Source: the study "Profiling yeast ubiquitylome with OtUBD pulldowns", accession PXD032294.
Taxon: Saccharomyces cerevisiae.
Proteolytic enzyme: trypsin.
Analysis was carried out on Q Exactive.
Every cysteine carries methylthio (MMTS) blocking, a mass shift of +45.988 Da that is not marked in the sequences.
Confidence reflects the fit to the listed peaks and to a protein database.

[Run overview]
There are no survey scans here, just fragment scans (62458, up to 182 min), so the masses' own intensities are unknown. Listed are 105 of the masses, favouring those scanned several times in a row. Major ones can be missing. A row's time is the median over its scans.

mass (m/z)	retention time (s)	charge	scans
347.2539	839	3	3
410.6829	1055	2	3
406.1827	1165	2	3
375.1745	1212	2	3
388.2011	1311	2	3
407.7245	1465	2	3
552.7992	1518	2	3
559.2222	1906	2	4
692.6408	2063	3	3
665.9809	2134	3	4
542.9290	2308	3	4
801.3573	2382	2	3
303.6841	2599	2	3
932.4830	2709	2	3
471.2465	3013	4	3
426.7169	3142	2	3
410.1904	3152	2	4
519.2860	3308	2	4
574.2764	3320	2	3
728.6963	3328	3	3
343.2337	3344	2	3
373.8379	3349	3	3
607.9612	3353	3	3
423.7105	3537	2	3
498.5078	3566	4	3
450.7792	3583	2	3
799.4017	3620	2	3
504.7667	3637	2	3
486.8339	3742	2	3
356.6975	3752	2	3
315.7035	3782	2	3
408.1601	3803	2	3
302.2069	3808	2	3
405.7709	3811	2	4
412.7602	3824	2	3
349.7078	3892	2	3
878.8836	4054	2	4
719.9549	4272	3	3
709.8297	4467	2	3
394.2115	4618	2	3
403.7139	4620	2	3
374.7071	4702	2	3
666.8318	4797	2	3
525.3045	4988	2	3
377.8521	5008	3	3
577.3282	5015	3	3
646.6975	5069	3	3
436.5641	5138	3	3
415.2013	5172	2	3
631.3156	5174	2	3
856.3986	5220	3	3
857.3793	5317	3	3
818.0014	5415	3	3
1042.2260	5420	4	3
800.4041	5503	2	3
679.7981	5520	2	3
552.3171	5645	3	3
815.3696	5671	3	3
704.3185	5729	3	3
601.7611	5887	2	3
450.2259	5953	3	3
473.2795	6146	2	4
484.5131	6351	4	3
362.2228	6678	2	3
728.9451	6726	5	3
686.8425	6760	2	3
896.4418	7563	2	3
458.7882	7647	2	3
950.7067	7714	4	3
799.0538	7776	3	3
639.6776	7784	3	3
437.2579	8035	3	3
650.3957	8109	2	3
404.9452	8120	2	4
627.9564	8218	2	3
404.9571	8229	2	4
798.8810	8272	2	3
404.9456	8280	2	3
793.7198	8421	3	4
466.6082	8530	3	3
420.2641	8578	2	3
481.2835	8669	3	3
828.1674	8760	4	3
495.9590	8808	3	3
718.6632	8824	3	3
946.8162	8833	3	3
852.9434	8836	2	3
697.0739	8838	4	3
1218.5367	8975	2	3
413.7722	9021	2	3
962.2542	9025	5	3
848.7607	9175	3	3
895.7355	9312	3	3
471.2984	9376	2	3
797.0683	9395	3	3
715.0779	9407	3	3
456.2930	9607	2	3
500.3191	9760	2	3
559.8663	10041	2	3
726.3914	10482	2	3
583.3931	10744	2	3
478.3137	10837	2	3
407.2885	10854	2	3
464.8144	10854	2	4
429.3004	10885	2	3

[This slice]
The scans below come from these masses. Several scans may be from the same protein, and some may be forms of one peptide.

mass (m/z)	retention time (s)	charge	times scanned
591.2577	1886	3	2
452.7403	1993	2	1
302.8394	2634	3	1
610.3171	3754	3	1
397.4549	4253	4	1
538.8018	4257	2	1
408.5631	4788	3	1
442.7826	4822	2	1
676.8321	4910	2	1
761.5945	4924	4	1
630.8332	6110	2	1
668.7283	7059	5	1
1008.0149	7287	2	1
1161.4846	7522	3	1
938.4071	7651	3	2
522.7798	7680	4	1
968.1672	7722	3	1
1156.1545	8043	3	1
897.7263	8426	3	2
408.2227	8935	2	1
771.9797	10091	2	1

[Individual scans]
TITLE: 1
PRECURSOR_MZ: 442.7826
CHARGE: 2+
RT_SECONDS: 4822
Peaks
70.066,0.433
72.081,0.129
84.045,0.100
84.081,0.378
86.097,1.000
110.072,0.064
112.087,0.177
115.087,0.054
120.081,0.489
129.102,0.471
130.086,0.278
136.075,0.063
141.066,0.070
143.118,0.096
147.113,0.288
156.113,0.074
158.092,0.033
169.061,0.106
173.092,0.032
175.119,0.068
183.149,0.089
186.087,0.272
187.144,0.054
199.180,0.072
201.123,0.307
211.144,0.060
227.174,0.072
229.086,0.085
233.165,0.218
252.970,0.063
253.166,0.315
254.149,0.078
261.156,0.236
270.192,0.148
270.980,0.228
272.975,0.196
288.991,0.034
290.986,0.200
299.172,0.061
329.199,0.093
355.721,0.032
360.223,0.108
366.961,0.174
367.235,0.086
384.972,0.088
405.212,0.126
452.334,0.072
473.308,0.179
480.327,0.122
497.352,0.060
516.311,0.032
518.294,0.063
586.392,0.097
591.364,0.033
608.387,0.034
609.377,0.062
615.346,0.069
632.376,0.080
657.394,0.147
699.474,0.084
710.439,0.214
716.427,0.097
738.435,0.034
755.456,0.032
Likeliest peptide: ANLLLVNK, 99%
Protein: Large subunit GTPase 1 (LSG1, P53145)
Ion assignments: 147.113 y(1) | 261.156 y(2) | 360.223 y(3) | 473.308 y(4) | 586.392 y(5) | 699.474 y(6) | 186.087 b(2) | 299.172 b(3) | 129.102 y(1)-H2O | 130.086 y(1)-NH3 | 169.061 b(2)-NH3 | 158.092 a(2) | 72.081 immonium V | 84.081 immonium K-NH3 | 86.097 immonium L/I

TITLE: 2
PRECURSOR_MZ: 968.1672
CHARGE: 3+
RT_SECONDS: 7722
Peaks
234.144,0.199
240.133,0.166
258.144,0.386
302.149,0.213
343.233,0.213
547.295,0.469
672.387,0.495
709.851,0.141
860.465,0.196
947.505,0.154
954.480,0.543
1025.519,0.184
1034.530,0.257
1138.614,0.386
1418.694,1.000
Likeliest peptide: LGSLPASAGSTTLINTPSEASSSTPDLLSK, 60%
Protein: AP-2 complex subunit alpha (APL3, P38065), if the peptide is right
Ion assignments: 234.144 y(2) | 672.387 y(6) | 860.465 y(8) | 947.505 y(9) | 1034.530 y(10) | 1418.694 y(14) | 709.851 y(14)(2+) | 258.144 b(3) | 240.133 b(3)-H2O | 1025.519 b(12)-H2O | 1138.614 b(13)-H2O

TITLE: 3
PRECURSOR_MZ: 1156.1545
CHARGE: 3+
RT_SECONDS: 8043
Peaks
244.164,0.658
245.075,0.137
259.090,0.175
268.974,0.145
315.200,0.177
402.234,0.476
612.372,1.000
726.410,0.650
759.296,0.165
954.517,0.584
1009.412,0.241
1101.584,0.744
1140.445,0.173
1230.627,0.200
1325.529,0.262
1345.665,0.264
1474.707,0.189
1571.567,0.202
Likeliest peptide: KYNDTEEEMNAMDYEEEDEFDLNPISAPK, 90%
Protein: Peptide transporter PTR2 (PTR2, P32901)
Ion assignments: 244.164 y(2) | 315.200 y(3) | 402.234 y(4) | 612.372 y(6) | 726.410 y(7) | 954.517 y(9) | 1101.584 y(10) | 1230.627 y(11) | 1345.665 y(12) | 1474.707 y(13) | 1009.412 b(8) | 1140.445 b(9) | 1325.529 b(11) | 245.075 internal ED | 259.090 internal EE

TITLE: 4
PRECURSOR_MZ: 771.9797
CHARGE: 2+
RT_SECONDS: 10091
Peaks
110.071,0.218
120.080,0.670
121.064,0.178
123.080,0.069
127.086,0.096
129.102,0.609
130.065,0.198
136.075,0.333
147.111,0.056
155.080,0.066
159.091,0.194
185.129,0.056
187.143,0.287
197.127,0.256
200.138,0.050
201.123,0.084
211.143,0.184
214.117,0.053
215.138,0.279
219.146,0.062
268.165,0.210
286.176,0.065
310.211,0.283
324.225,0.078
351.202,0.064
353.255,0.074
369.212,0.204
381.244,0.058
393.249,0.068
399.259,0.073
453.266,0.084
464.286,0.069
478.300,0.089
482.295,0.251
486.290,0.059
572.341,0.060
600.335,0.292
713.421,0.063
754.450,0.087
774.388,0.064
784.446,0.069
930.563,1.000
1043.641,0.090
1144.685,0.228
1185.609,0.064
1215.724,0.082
Likeliest peptide: LTLATIPLIEFIAK, 99%
Protein: AP-2 complex subunit alpha (APL3, P38065)
Ion assignments: 147.111 y(1) | 478.300 y(4) | 930.563 y(8) | 1043.641 y(9) | 1144.685 y(10) | 1215.724 y(11) | 215.138 b(2) | 399.259 b(4) | 129.102 y(1)-H2O | 200.138 y(2)-H2O | 201.123 y(2)-NH3 | 197.127 b(2)-H2O | 310.211 b(3)-H2O | 381.244 b(4)-H2O | 482.295 b(5)-H2O | 187.143 a(2) | 185.129 internal LA | 211.143 internal IP | 268.165 internal TLA-H2O | 286.176 internal TLA | 324.225 internal IPL | 453.266 internal PLIE | 600.335 internal PLIEF | 713.421 internal PLIEFI | 120.080 immonium F

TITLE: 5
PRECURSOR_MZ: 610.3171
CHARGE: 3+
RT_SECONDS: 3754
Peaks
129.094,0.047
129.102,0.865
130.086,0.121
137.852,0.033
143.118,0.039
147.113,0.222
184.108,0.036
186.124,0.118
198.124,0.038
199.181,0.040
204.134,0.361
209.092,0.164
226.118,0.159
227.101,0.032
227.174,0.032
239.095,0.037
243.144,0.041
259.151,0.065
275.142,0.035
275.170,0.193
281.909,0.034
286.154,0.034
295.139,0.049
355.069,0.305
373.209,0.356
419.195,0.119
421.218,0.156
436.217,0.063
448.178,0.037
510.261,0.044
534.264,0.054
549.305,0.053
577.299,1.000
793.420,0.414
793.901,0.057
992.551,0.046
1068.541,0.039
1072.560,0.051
Likeliest peptide: NKFDFNAAKPSVHPEK, 90%
Protein: Peptide transporter PTR2 (PTR2, P32901)
Ion assignments: 147.113 y(1) | 373.209 y(3) | 510.261 y(4) | 793.420 y(7) | 992.551 y(9) | 793.901 y(14)(2+) | 243.144 b(2) | 419.195 b(7)(2+) | 129.102 y(1)-H2O | 130.086 y(1)-NH3 | 226.118 b(2)-NH3 | 421.218 internal PSVH

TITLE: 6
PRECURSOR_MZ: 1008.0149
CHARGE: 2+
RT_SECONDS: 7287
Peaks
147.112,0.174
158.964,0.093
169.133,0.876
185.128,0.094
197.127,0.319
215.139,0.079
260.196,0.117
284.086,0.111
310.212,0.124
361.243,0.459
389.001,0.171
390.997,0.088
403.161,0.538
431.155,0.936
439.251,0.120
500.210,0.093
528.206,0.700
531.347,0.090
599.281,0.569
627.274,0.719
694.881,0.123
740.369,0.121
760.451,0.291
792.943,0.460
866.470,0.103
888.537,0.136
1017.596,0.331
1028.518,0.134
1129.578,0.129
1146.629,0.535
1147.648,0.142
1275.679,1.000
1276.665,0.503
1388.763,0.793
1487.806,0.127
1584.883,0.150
Likeliest peptide: [Gln->pyro-Glu]-QGDFPVIEEEKTQAVTLK, 90%
Protein: Peptide transporter PTR2 (PTR2, P32901)
Ion assignments: 147.112 y(1) | 260.196 y(2) | 361.243 y(3) | 531.347 y(5) | 760.451 y(7) | 888.537 y(8) | 1017.596 y(9) | 1146.629 y(10) | 1275.679 y(11) | 1388.763 y(12) | 694.881 y(12)(2+) | 1487.806 y(13) | 1584.883 y(14) | 792.943 y(14)(2+) | 866.470 y(15)(2+) | 284.086 b(3) | 431.155 b(4) | 528.206 b(5) | 627.274 b(6) | 403.161 a(4) | 500.210 a(5) | 599.281 a(6) | 169.133 internal PV-CO | 197.127 internal PV | 215.139 internal TL | 310.212 internal PVI | 439.251 internal PVIE

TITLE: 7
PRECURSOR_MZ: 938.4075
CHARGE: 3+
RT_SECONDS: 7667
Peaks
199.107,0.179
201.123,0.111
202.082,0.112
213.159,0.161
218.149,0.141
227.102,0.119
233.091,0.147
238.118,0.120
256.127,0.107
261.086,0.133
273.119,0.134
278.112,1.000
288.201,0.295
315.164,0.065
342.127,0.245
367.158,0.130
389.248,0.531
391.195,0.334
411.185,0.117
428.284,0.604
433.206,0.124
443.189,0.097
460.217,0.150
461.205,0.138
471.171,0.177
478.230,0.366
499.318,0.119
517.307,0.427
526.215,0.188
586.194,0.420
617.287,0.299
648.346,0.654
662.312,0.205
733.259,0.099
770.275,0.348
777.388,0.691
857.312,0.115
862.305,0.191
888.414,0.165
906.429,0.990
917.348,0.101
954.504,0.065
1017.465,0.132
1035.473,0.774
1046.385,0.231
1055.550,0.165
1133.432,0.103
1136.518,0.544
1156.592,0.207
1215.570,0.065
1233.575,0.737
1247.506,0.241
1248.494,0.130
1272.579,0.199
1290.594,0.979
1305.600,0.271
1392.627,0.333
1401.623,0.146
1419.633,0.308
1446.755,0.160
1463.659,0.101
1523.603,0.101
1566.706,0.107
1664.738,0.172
Likeliest peptide: YNLSPSPEDEDFEGPTEEEMQTLR, 99%
Protein: Peptide transporter PTR2 (PTR2, P32901)
Ion assignments: 288.201 y(2) | 389.248 y(3) | 517.307 y(4) | 648.346 y(5) | 777.388 y(6) | 906.429 y(7) | 1035.473 y(8) | 1136.518 y(9) | 1233.575 y(10) | 617.287 y(10)(2+) | 1290.594 y(11) | 1419.633 y(12) | 1566.706 y(13) | 278.112 b(2) | 391.195 b(3) | 478.230 b(4) | 662.312 b(6) | 888.414 b(8) | 1247.506 b(11) | 1523.603 b(13) | 1017.465 y(8)-H2O | 1215.570 y(10)-H2O | 1272.579 y(11)-H2O | 1401.623 y(12)-H2O | 261.086 b(2)-NH3 | 460.217 b(4)-H2O | 461.205 b(4)-NH3 | 199.107 internal PT | 201.123 internal LS | 227.102 internal PE | 238.118 internal GPT-H2O | 256.127 internal GPT | 315.164 internal NLS | 342.127 internal PED | 411.185 internal PSPE | 471.171 internal PEDE | 526.215 internal PSPED | 586.194 internal PEDED | 733.259 internal PEDEDF

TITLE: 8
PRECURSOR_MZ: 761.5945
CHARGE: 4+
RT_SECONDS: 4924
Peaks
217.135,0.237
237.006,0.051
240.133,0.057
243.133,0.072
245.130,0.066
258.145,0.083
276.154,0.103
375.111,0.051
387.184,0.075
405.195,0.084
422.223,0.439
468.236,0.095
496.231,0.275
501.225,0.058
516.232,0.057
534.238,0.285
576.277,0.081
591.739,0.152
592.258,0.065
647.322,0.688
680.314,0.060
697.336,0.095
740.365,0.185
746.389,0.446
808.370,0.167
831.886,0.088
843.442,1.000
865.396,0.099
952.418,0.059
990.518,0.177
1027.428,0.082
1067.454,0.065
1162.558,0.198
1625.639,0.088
Likeliest peptide: MLNHPSQGSDDAQDEKQGDFPVIEEEK, 99%
Protein: Peptide transporter PTR2 (PTR2, P32901)
Ion assignments: 276.154 y(2) | 405.195 y(3) | 534.238 y(4) | 647.322 y(5) | 746.389 y(6) | 843.442 y(7) | 422.223 y(7)(2+) | 990.518 y(8) | 1162.558 y(10) | 831.886 y(14)(2+) | 245.130 b(2) | 496.231 b(4) | 680.314 b(6) | 808.370 b(7) | 865.396 b(8) | 952.418 b(9) | 1067.454 b(10) | 591.739 b(11)(2+) | 1625.639 b(15) | 1027.428 b(19)(2+) | 258.145 y(2)-H2O | 387.184 y(3)-H2O | 516.232 y(4)-H2O | 217.135 a(2) | 468.236 a(4) | 243.133 internal IE | 375.111 internal GSDD | 501.225 internal QDEK | 697.336 internal PVIEEE

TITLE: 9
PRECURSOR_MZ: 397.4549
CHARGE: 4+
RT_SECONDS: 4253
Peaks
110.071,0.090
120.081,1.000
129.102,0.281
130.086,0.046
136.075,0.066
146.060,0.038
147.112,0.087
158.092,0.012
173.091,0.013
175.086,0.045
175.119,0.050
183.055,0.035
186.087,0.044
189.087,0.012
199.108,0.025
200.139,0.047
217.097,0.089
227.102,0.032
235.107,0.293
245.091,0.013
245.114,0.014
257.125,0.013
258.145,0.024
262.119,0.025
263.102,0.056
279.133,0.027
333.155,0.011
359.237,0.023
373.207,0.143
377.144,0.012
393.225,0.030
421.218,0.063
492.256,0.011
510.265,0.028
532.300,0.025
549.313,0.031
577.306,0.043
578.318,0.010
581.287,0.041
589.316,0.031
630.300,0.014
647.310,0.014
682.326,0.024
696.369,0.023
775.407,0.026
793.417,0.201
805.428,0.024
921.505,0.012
Relative to scan 5, this peptide measures about 242.14 Da lighter. Shared peaks include scan 5's y(1), y(3), y(4) and y(7).
Likeliest peptide: FDFNAAKPSVHPEK, 99%
Protein: Peptide transporter PTR2 (PTR2, P32901)
Ion assignments: 147.112 y(1) | 373.207 y(3) | 510.265 y(4) | 696.369 y(6) | 793.417 y(7) | 921.505 y(8) | 532.300 y(10)(2+) | 589.316 y(11)(2+) | 263.102 b(2) | 129.102 y(1)-H2O | 130.086 y(1)-NH3 | 258.145 y(2)-H2O | 492.256 y(4)-H2O | 775.407 y(7)-H2O | 245.091 b(2)-H2O | 235.107 a(2) | 158.092 internal NA-CO | 186.087 internal NA | 199.108 internal PE-CO | 200.139 internal AK | 227.102 internal PE | 257.125 internal NAA | 262.119 internal FN | 333.155 internal FNA | 377.144 internal DFN | 421.218 internal PSVH | 647.310 internal PSVHPE | 110.071 immonium H | 120.081 immonium F

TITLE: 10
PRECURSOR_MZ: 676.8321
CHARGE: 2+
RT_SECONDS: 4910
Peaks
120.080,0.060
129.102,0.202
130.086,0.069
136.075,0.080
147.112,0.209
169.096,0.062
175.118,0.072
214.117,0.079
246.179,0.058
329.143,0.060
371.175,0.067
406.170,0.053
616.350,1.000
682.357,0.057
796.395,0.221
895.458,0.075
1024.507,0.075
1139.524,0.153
Likeliest peptide: VNDEVNYQLMK, 99%
Protein: AP-2 complex subunit alpha (APL3, P38065)
Ion assignments: 147.112 y(1) | 682.357 y(5) | 796.395 y(6) | 895.458 y(7) | 1024.507 y(8) | 1139.524 y(9) | 214.117 b(2) | 329.143 b(3) | 129.102 y(1)-H2O | 130.086 y(1)-NH3 | 406.170 internal NYQ | 136.075 immonium Y

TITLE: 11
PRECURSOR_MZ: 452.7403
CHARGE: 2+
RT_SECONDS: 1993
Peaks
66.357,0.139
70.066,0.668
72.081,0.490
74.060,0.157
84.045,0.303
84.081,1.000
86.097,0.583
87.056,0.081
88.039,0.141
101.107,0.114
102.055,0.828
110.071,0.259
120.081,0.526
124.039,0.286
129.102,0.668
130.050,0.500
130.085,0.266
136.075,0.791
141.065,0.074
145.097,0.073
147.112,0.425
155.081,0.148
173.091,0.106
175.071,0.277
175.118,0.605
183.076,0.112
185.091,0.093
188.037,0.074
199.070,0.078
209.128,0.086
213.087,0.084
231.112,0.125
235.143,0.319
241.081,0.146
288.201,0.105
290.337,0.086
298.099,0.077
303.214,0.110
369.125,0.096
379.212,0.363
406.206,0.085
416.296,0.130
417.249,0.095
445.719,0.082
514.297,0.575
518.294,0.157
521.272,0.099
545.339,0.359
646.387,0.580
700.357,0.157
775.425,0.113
Likeliest peptide: [Acetyl]-SETELRK, 95%
Protein: Sterol 24-C-methyltransferase ERG6 (ERG6, P25087)
Ion assignments: 147.112 y(1) | 303.214 y(2) | 416.296 y(3) | 545.339 y(4) | 646.387 y(5) | 775.425 y(6) | 130.050 b(1) | 129.102 y(1)-H2O | 130.085 y(1)-NH3 | 379.212 y(6)-H2O(2+) | 241.081 b(2)-H2O | 102.055 a(1) | 74.060 immonium T | 84.045 immonium E-H2O | 84.081 immonium K-NH3 | 86.097 immonium L/I | 101.107 immonium K

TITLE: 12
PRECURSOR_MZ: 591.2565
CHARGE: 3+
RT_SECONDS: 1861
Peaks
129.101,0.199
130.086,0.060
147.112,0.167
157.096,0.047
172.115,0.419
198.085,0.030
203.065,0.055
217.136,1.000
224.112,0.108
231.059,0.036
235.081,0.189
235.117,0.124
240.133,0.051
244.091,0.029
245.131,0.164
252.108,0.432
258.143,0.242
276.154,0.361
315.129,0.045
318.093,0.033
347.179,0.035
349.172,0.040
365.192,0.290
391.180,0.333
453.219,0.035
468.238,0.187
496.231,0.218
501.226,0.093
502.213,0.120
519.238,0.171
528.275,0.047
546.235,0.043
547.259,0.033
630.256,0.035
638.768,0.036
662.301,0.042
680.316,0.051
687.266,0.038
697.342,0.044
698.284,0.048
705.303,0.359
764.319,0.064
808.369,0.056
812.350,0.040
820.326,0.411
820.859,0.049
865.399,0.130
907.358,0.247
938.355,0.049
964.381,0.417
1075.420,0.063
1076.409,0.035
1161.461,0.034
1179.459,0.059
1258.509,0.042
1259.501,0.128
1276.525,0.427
Against scan 8, this peptide measures about 1271.60 Da lighter. Shared peaks include scan 8's b(2), b(4), b(6), b(7), b(8) and y(2).
Likeliest peptide: MLNHPSQGSDDAQDEK, 99%
Protein: Peptide transporter PTR2 (PTR2, P32901)
Ion assignments: 147.112 y(1) | 276.154 y(2) | 391.180 y(3) | 519.238 y(4) | 705.303 y(6) | 820.326 y(7) | 907.358 y(8) | 964.381 y(9) | 1179.459 y(11) | 1276.525 y(12) | 638.768 y(12)(2+) | 764.319 y(14)(2+) | 820.859 y(15)(2+) | 245.131 b(2) | 496.231 b(4) | 680.316 b(6) | 808.369 b(7) | 865.399 b(8) | 129.101 y(1)-H2O | 130.086 y(1)-NH3 | 258.143 y(2)-H2O | 501.226 y(4)-H2O | 502.213 y(4)-NH3 | 1075.420 y(10)-NH3 | 1161.461 y(11)-H2O | 1258.509 y(12)-H2O | 1259.501 y(12)-NH3 | 630.256 y(12)-NH3(2+) | 698.284 y(13)-H2O(2+) | 812.350 y(15)-NH3(2+) | 662.301 b(6)-H2O | 217.136 a(2) | 468.238 a(4) | 203.065 internal SD | 224.112 internal NH-CO | 231.059 internal DD | 235.117 internal HP | 244.091 internal QD | 252.108 internal NH | 315.129 internal DAQ | 318.093 internal SDD | 365.192 internal LNH

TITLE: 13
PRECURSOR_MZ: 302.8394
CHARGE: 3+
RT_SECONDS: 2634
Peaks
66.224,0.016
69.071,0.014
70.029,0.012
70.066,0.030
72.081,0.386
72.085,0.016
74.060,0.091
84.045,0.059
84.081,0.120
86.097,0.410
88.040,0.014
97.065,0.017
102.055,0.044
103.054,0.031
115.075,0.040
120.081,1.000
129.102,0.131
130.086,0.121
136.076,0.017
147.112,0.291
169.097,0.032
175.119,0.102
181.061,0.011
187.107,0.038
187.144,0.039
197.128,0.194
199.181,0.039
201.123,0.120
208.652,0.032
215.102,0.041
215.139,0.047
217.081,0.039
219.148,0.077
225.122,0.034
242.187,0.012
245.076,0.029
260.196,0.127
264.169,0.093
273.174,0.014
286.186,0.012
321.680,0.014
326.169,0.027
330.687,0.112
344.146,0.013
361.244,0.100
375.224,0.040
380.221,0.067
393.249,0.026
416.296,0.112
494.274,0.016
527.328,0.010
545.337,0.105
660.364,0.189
Likeliest peptide: FVDEIKR, 99%
Protein: Peptide transporter PTR2 (PTR2, P32901)
Ion assignments: 175.119 y(1) | 416.296 y(3) | 208.652 y(3)(2+) | 545.337 y(4) | 273.174 y(4)(2+) | 660.364 y(5) | 330.687 y(5)(2+) | 380.221 y(6)(2+) | 286.186 y(2)-NH3 | 527.328 y(4)-H2O | 264.169 y(4)-H2O(2+) | 321.680 y(5)-H2O(2+) | 219.148 a(2) | 187.107 internal VD-CO | 215.102 internal VD | 217.081 internal DE-CO | 242.187 internal IK | 245.076 internal DE | 344.146 internal VDE | 72.081 immonium V | 84.045 immonium E-H2O | 84.081 immonium K-NH3 | 86.097 immonium L/I | 88.040 immonium D | 102.055 immonium E | 120.081 immonium F

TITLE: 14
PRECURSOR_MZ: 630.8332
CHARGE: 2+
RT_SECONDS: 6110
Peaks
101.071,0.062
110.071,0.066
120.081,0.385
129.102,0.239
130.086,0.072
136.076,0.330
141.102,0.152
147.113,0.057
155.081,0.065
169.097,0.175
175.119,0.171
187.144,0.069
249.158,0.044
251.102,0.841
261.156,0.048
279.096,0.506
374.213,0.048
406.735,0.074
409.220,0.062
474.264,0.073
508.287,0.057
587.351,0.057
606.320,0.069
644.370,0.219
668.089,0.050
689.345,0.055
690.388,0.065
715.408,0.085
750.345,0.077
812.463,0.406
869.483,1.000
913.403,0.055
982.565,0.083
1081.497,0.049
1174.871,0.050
Likeliest peptide: DYIGPAGLVAER, 99%
Protein: Large subunit GTPase 1 (LSG1, P53145)
Ion assignments: 175.119 y(1) | 474.264 y(4) | 587.351 y(5) | 644.370 y(6) | 715.408 y(7) | 812.463 y(8) | 406.735 y(8)(2+) | 869.483 y(9) | 982.565 y(10) | 279.096 b(2) | 251.102 a(2) | 141.102 internal PA-CO | 155.081 internal GP | 169.097 internal PA | 136.076 immonium Y

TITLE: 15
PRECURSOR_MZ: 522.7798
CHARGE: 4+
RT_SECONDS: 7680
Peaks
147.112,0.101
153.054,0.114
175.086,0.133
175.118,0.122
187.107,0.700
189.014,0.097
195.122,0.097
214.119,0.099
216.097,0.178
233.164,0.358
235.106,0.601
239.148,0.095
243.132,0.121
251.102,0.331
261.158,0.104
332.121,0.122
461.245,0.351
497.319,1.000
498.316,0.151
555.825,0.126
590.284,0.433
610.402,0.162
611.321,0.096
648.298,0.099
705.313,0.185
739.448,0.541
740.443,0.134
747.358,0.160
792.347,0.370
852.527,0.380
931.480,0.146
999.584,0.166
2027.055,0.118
Likeliest peptide: DVDKSESLSQFLEIPRPK, 90%
Protein: Factor arrest protein 11 (FAR11, P53917)
Ion assignments: 147.112 y(1) | 497.319 y(4) | 610.402 y(5) | 739.448 y(6) | 852.527 y(7) | 187.107 a(2)

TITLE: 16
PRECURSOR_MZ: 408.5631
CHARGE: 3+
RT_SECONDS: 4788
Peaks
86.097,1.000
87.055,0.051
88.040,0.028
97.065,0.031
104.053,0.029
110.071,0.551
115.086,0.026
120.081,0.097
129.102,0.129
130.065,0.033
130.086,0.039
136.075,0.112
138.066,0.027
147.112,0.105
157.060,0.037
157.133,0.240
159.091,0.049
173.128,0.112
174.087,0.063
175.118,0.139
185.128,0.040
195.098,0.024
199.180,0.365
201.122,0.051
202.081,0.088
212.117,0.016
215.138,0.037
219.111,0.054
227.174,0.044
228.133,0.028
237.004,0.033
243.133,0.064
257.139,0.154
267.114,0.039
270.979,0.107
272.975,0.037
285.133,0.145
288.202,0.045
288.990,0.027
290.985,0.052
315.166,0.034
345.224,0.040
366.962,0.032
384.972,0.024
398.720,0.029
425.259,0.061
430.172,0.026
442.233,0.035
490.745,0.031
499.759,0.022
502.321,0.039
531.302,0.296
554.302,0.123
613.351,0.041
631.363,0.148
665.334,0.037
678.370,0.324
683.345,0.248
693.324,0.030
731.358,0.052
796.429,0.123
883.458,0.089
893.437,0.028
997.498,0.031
Likeliest peptide: LINSLEEHLR, 99%
Protein: Clathrin coat assembly protein AP180B (YAP1802, P53309)
Ion assignments: 175.118 y(1) | 288.202 y(2) | 425.259 y(3) | 554.302 y(4) | 683.345 y(5) | 796.429 y(6) | 398.720 y(6)(2+) | 883.458 y(7) | 442.233 y(7)(2+) | 997.498 y(8) | 227.174 b(2) | 665.334 y(5)-H2O | 490.745 y(8)-NH3(2+) | 199.180 a(2) | 173.128 internal SL-CO | 174.087 internal NS-CO | 201.122 internal SL | 202.081 internal NS | 215.138 internal LE-CO | 228.133 internal IN | 243.133 internal LE | 315.166 internal INS | 86.097 immonium L/I | 87.055 immonium N | 110.071 immonium H

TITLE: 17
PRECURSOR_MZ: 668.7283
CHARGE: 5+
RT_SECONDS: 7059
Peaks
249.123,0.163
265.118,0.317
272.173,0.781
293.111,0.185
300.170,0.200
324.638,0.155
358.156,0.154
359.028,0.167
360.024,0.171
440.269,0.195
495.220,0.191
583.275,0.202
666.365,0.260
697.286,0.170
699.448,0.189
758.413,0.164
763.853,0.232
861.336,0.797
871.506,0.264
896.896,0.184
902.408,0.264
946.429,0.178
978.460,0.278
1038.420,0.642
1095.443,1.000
Likeliest peptide: VLKPGGTFAVYEWVM[Oxidation]TDKYDENNPEHRK, 60%
Protein: Sterol 24-C-methyltransferase ERG6 (ERG6, P25087), if the peptide is right
Ion assignments: 440.269 y(3) | 666.365 y(5) | 896.896 y(14)(2+) | 946.429 y(15)(2+) | 871.506 b(9) | 763.853 y(12)-H2O(2+)

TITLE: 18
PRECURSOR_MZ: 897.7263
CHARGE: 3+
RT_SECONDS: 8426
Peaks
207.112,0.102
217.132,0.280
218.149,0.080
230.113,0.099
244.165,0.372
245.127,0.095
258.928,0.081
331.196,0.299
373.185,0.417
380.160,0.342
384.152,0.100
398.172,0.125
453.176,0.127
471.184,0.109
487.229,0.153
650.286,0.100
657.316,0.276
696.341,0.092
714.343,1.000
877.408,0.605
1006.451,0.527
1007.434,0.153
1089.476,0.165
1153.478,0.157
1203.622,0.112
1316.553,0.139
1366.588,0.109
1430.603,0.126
Likeliest peptide: FSYYGLSAPFQNYM[Oxidation]EYGPNDSPK, 90%
Protein: Peptide transporter PTR2 (PTR2, P32901)
Ion assignments: 244.165 y(2) | 331.196 y(3) | 657.316 y(6) | 714.343 y(7) | 877.408 y(8) | 1006.451 y(9) | 1153.478 y(10) | 1316.553 y(11) | 1430.603 y(12) | 398.172 b(3) | 696.341 y(7)-H2O | 1366.588 y(12)-CH4SO | 380.160 b(3)-H2O | 207.112 a(2) | 217.132 internal PF-CO | 245.127 internal PF | 384.152 internal GPND | 487.229 internal PFQN

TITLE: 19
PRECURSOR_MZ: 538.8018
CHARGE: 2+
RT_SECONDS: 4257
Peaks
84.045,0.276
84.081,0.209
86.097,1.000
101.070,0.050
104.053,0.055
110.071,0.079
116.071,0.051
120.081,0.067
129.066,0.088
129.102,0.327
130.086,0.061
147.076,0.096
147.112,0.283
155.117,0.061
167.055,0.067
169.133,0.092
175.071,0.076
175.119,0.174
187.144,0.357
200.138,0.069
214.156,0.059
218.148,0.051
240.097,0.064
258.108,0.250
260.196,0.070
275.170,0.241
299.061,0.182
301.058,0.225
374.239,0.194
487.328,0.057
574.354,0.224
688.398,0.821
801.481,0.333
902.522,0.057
Likeliest peptide: SSTINSLVGAK, 99%
Protein: Large subunit GTPase 1 (LSG1, P53145)
Ion assignments: 147.112 y(1) | 218.148 y(2) | 275.170 y(3) | 374.239 y(4) | 487.328 y(5) | 574.354 y(6) | 688.398 y(7) | 801.481 y(8) | 902.522 y(9) | 175.071 b(2) | 129.102 y(1)-H2O | 130.086 y(1)-NH3 | 200.138 y(2)-H2O | 258.108 b(3)-H2O | 147.076 a(2) | 101.070 internal GA-CO | 129.066 internal GA | 84.081 immonium K-NH3 | 86.097 immonium L/I

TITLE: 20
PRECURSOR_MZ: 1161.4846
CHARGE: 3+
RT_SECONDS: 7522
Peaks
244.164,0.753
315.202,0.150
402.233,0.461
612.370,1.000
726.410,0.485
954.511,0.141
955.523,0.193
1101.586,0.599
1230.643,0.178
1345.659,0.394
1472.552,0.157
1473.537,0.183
Likeliest peptide: KYNDTEEEM[Oxidation]NAMDYEEEDEFDLNPISAPK, 45%; else KYNDTEEEMNAM[Oxidation]DYEEEDEFDLNPISAPK, 45%
Protein: Peptide transporter PTR2 (PTR2, P32901)
Ion assignments, assuming the first: 244.164 y(2) | 315.202 y(3) | 402.233 y(4) | 612.370 y(6) | 726.410 y(7) | 954.511 y(9) | 1101.586 y(10) | 1230.643 y(11) | 1345.659 y(12) | 1472.552 b(12)

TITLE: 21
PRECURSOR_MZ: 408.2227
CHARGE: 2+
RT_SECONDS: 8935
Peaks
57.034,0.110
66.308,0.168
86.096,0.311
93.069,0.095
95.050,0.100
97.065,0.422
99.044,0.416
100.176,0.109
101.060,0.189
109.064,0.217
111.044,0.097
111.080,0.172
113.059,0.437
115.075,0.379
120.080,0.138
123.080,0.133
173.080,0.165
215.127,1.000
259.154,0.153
Likeliest peptide: unidentified

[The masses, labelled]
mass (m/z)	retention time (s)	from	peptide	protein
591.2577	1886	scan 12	MLNHPSQGSDDAQDEK	PTR2
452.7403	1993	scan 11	[Acetyl]-SETELRK	ERG6
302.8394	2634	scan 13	FVDEIKR	PTR2
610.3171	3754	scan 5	NKFDFNAAKPSVHPEK	PTR2
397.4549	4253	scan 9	FDFNAAKPSVHPEK	PTR2
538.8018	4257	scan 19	SSTINSLVGAK	LSG1
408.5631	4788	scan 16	LINSLEEHLR	YAP1802
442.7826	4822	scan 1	ANLLLVNK	LSG1
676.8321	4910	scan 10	VNDEVNYQLMK	APL3
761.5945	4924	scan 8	MLNHPSQGSDDAQDEKQGDFPVIEEEK	PTR2
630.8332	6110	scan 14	DYIGPAGLVAER	LSG1
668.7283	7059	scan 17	VLKPGGTFAVYEWVM[Oxidation]TDKYDENNPEHRK (uncertain)	ERG6, if the peptide is right
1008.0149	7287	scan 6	[Gln->pyro-Glu]-QGDFPVIEEEKTQAVTLK	PTR2
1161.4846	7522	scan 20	KYNDTEEEM[Oxidation]NAMDYEEEDEFDLNPISAPK (site uncertain)	PTR2
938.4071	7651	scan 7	YNLSPSPEDEDFEGPTEEEMQTLR	PTR2
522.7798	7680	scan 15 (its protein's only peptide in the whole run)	DVDKSESLSQFLEIPRPK	FAR11 (rests on one peptide)
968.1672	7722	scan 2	LGSLPASAGSTTLINTPSEASSSTPDLLSK (uncertain)	APL3, if the peptide is right
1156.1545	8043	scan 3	KYNDTEEEMNAMDYEEEDEFDLNPISAPK	PTR2
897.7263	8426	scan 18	FSYYGLSAPFQNYM[Oxidation]EYGPNDSPK	PTR2
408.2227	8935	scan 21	no label	-
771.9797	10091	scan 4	LTLATIPLIEFIAK	APL3

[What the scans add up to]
- Scans 1, 14 and 19: 3 peptides of Large subunit GTPase 1 (LSG1, P53145). These scans cover residues 230-237, 350-360 and 416-427 of its 640 residues.
- Scans 3, 5, 6, 7, 8, 9, 12, 13, 18 and 20: 9 peptides of Peptide transporter PTR2 (PTR2, P32901). These scans cover residues 1-34, 49-72, 94-116, 318-333, 341-347 and 554-582 of its 601 residues.
- Scans 4 and 10: 2 peptides of AP-2 complex subunit alpha (APL3, P38065). These scans cover residues 132-142 and 237-250 of its 1025 residues. Scan 2 may belong here too.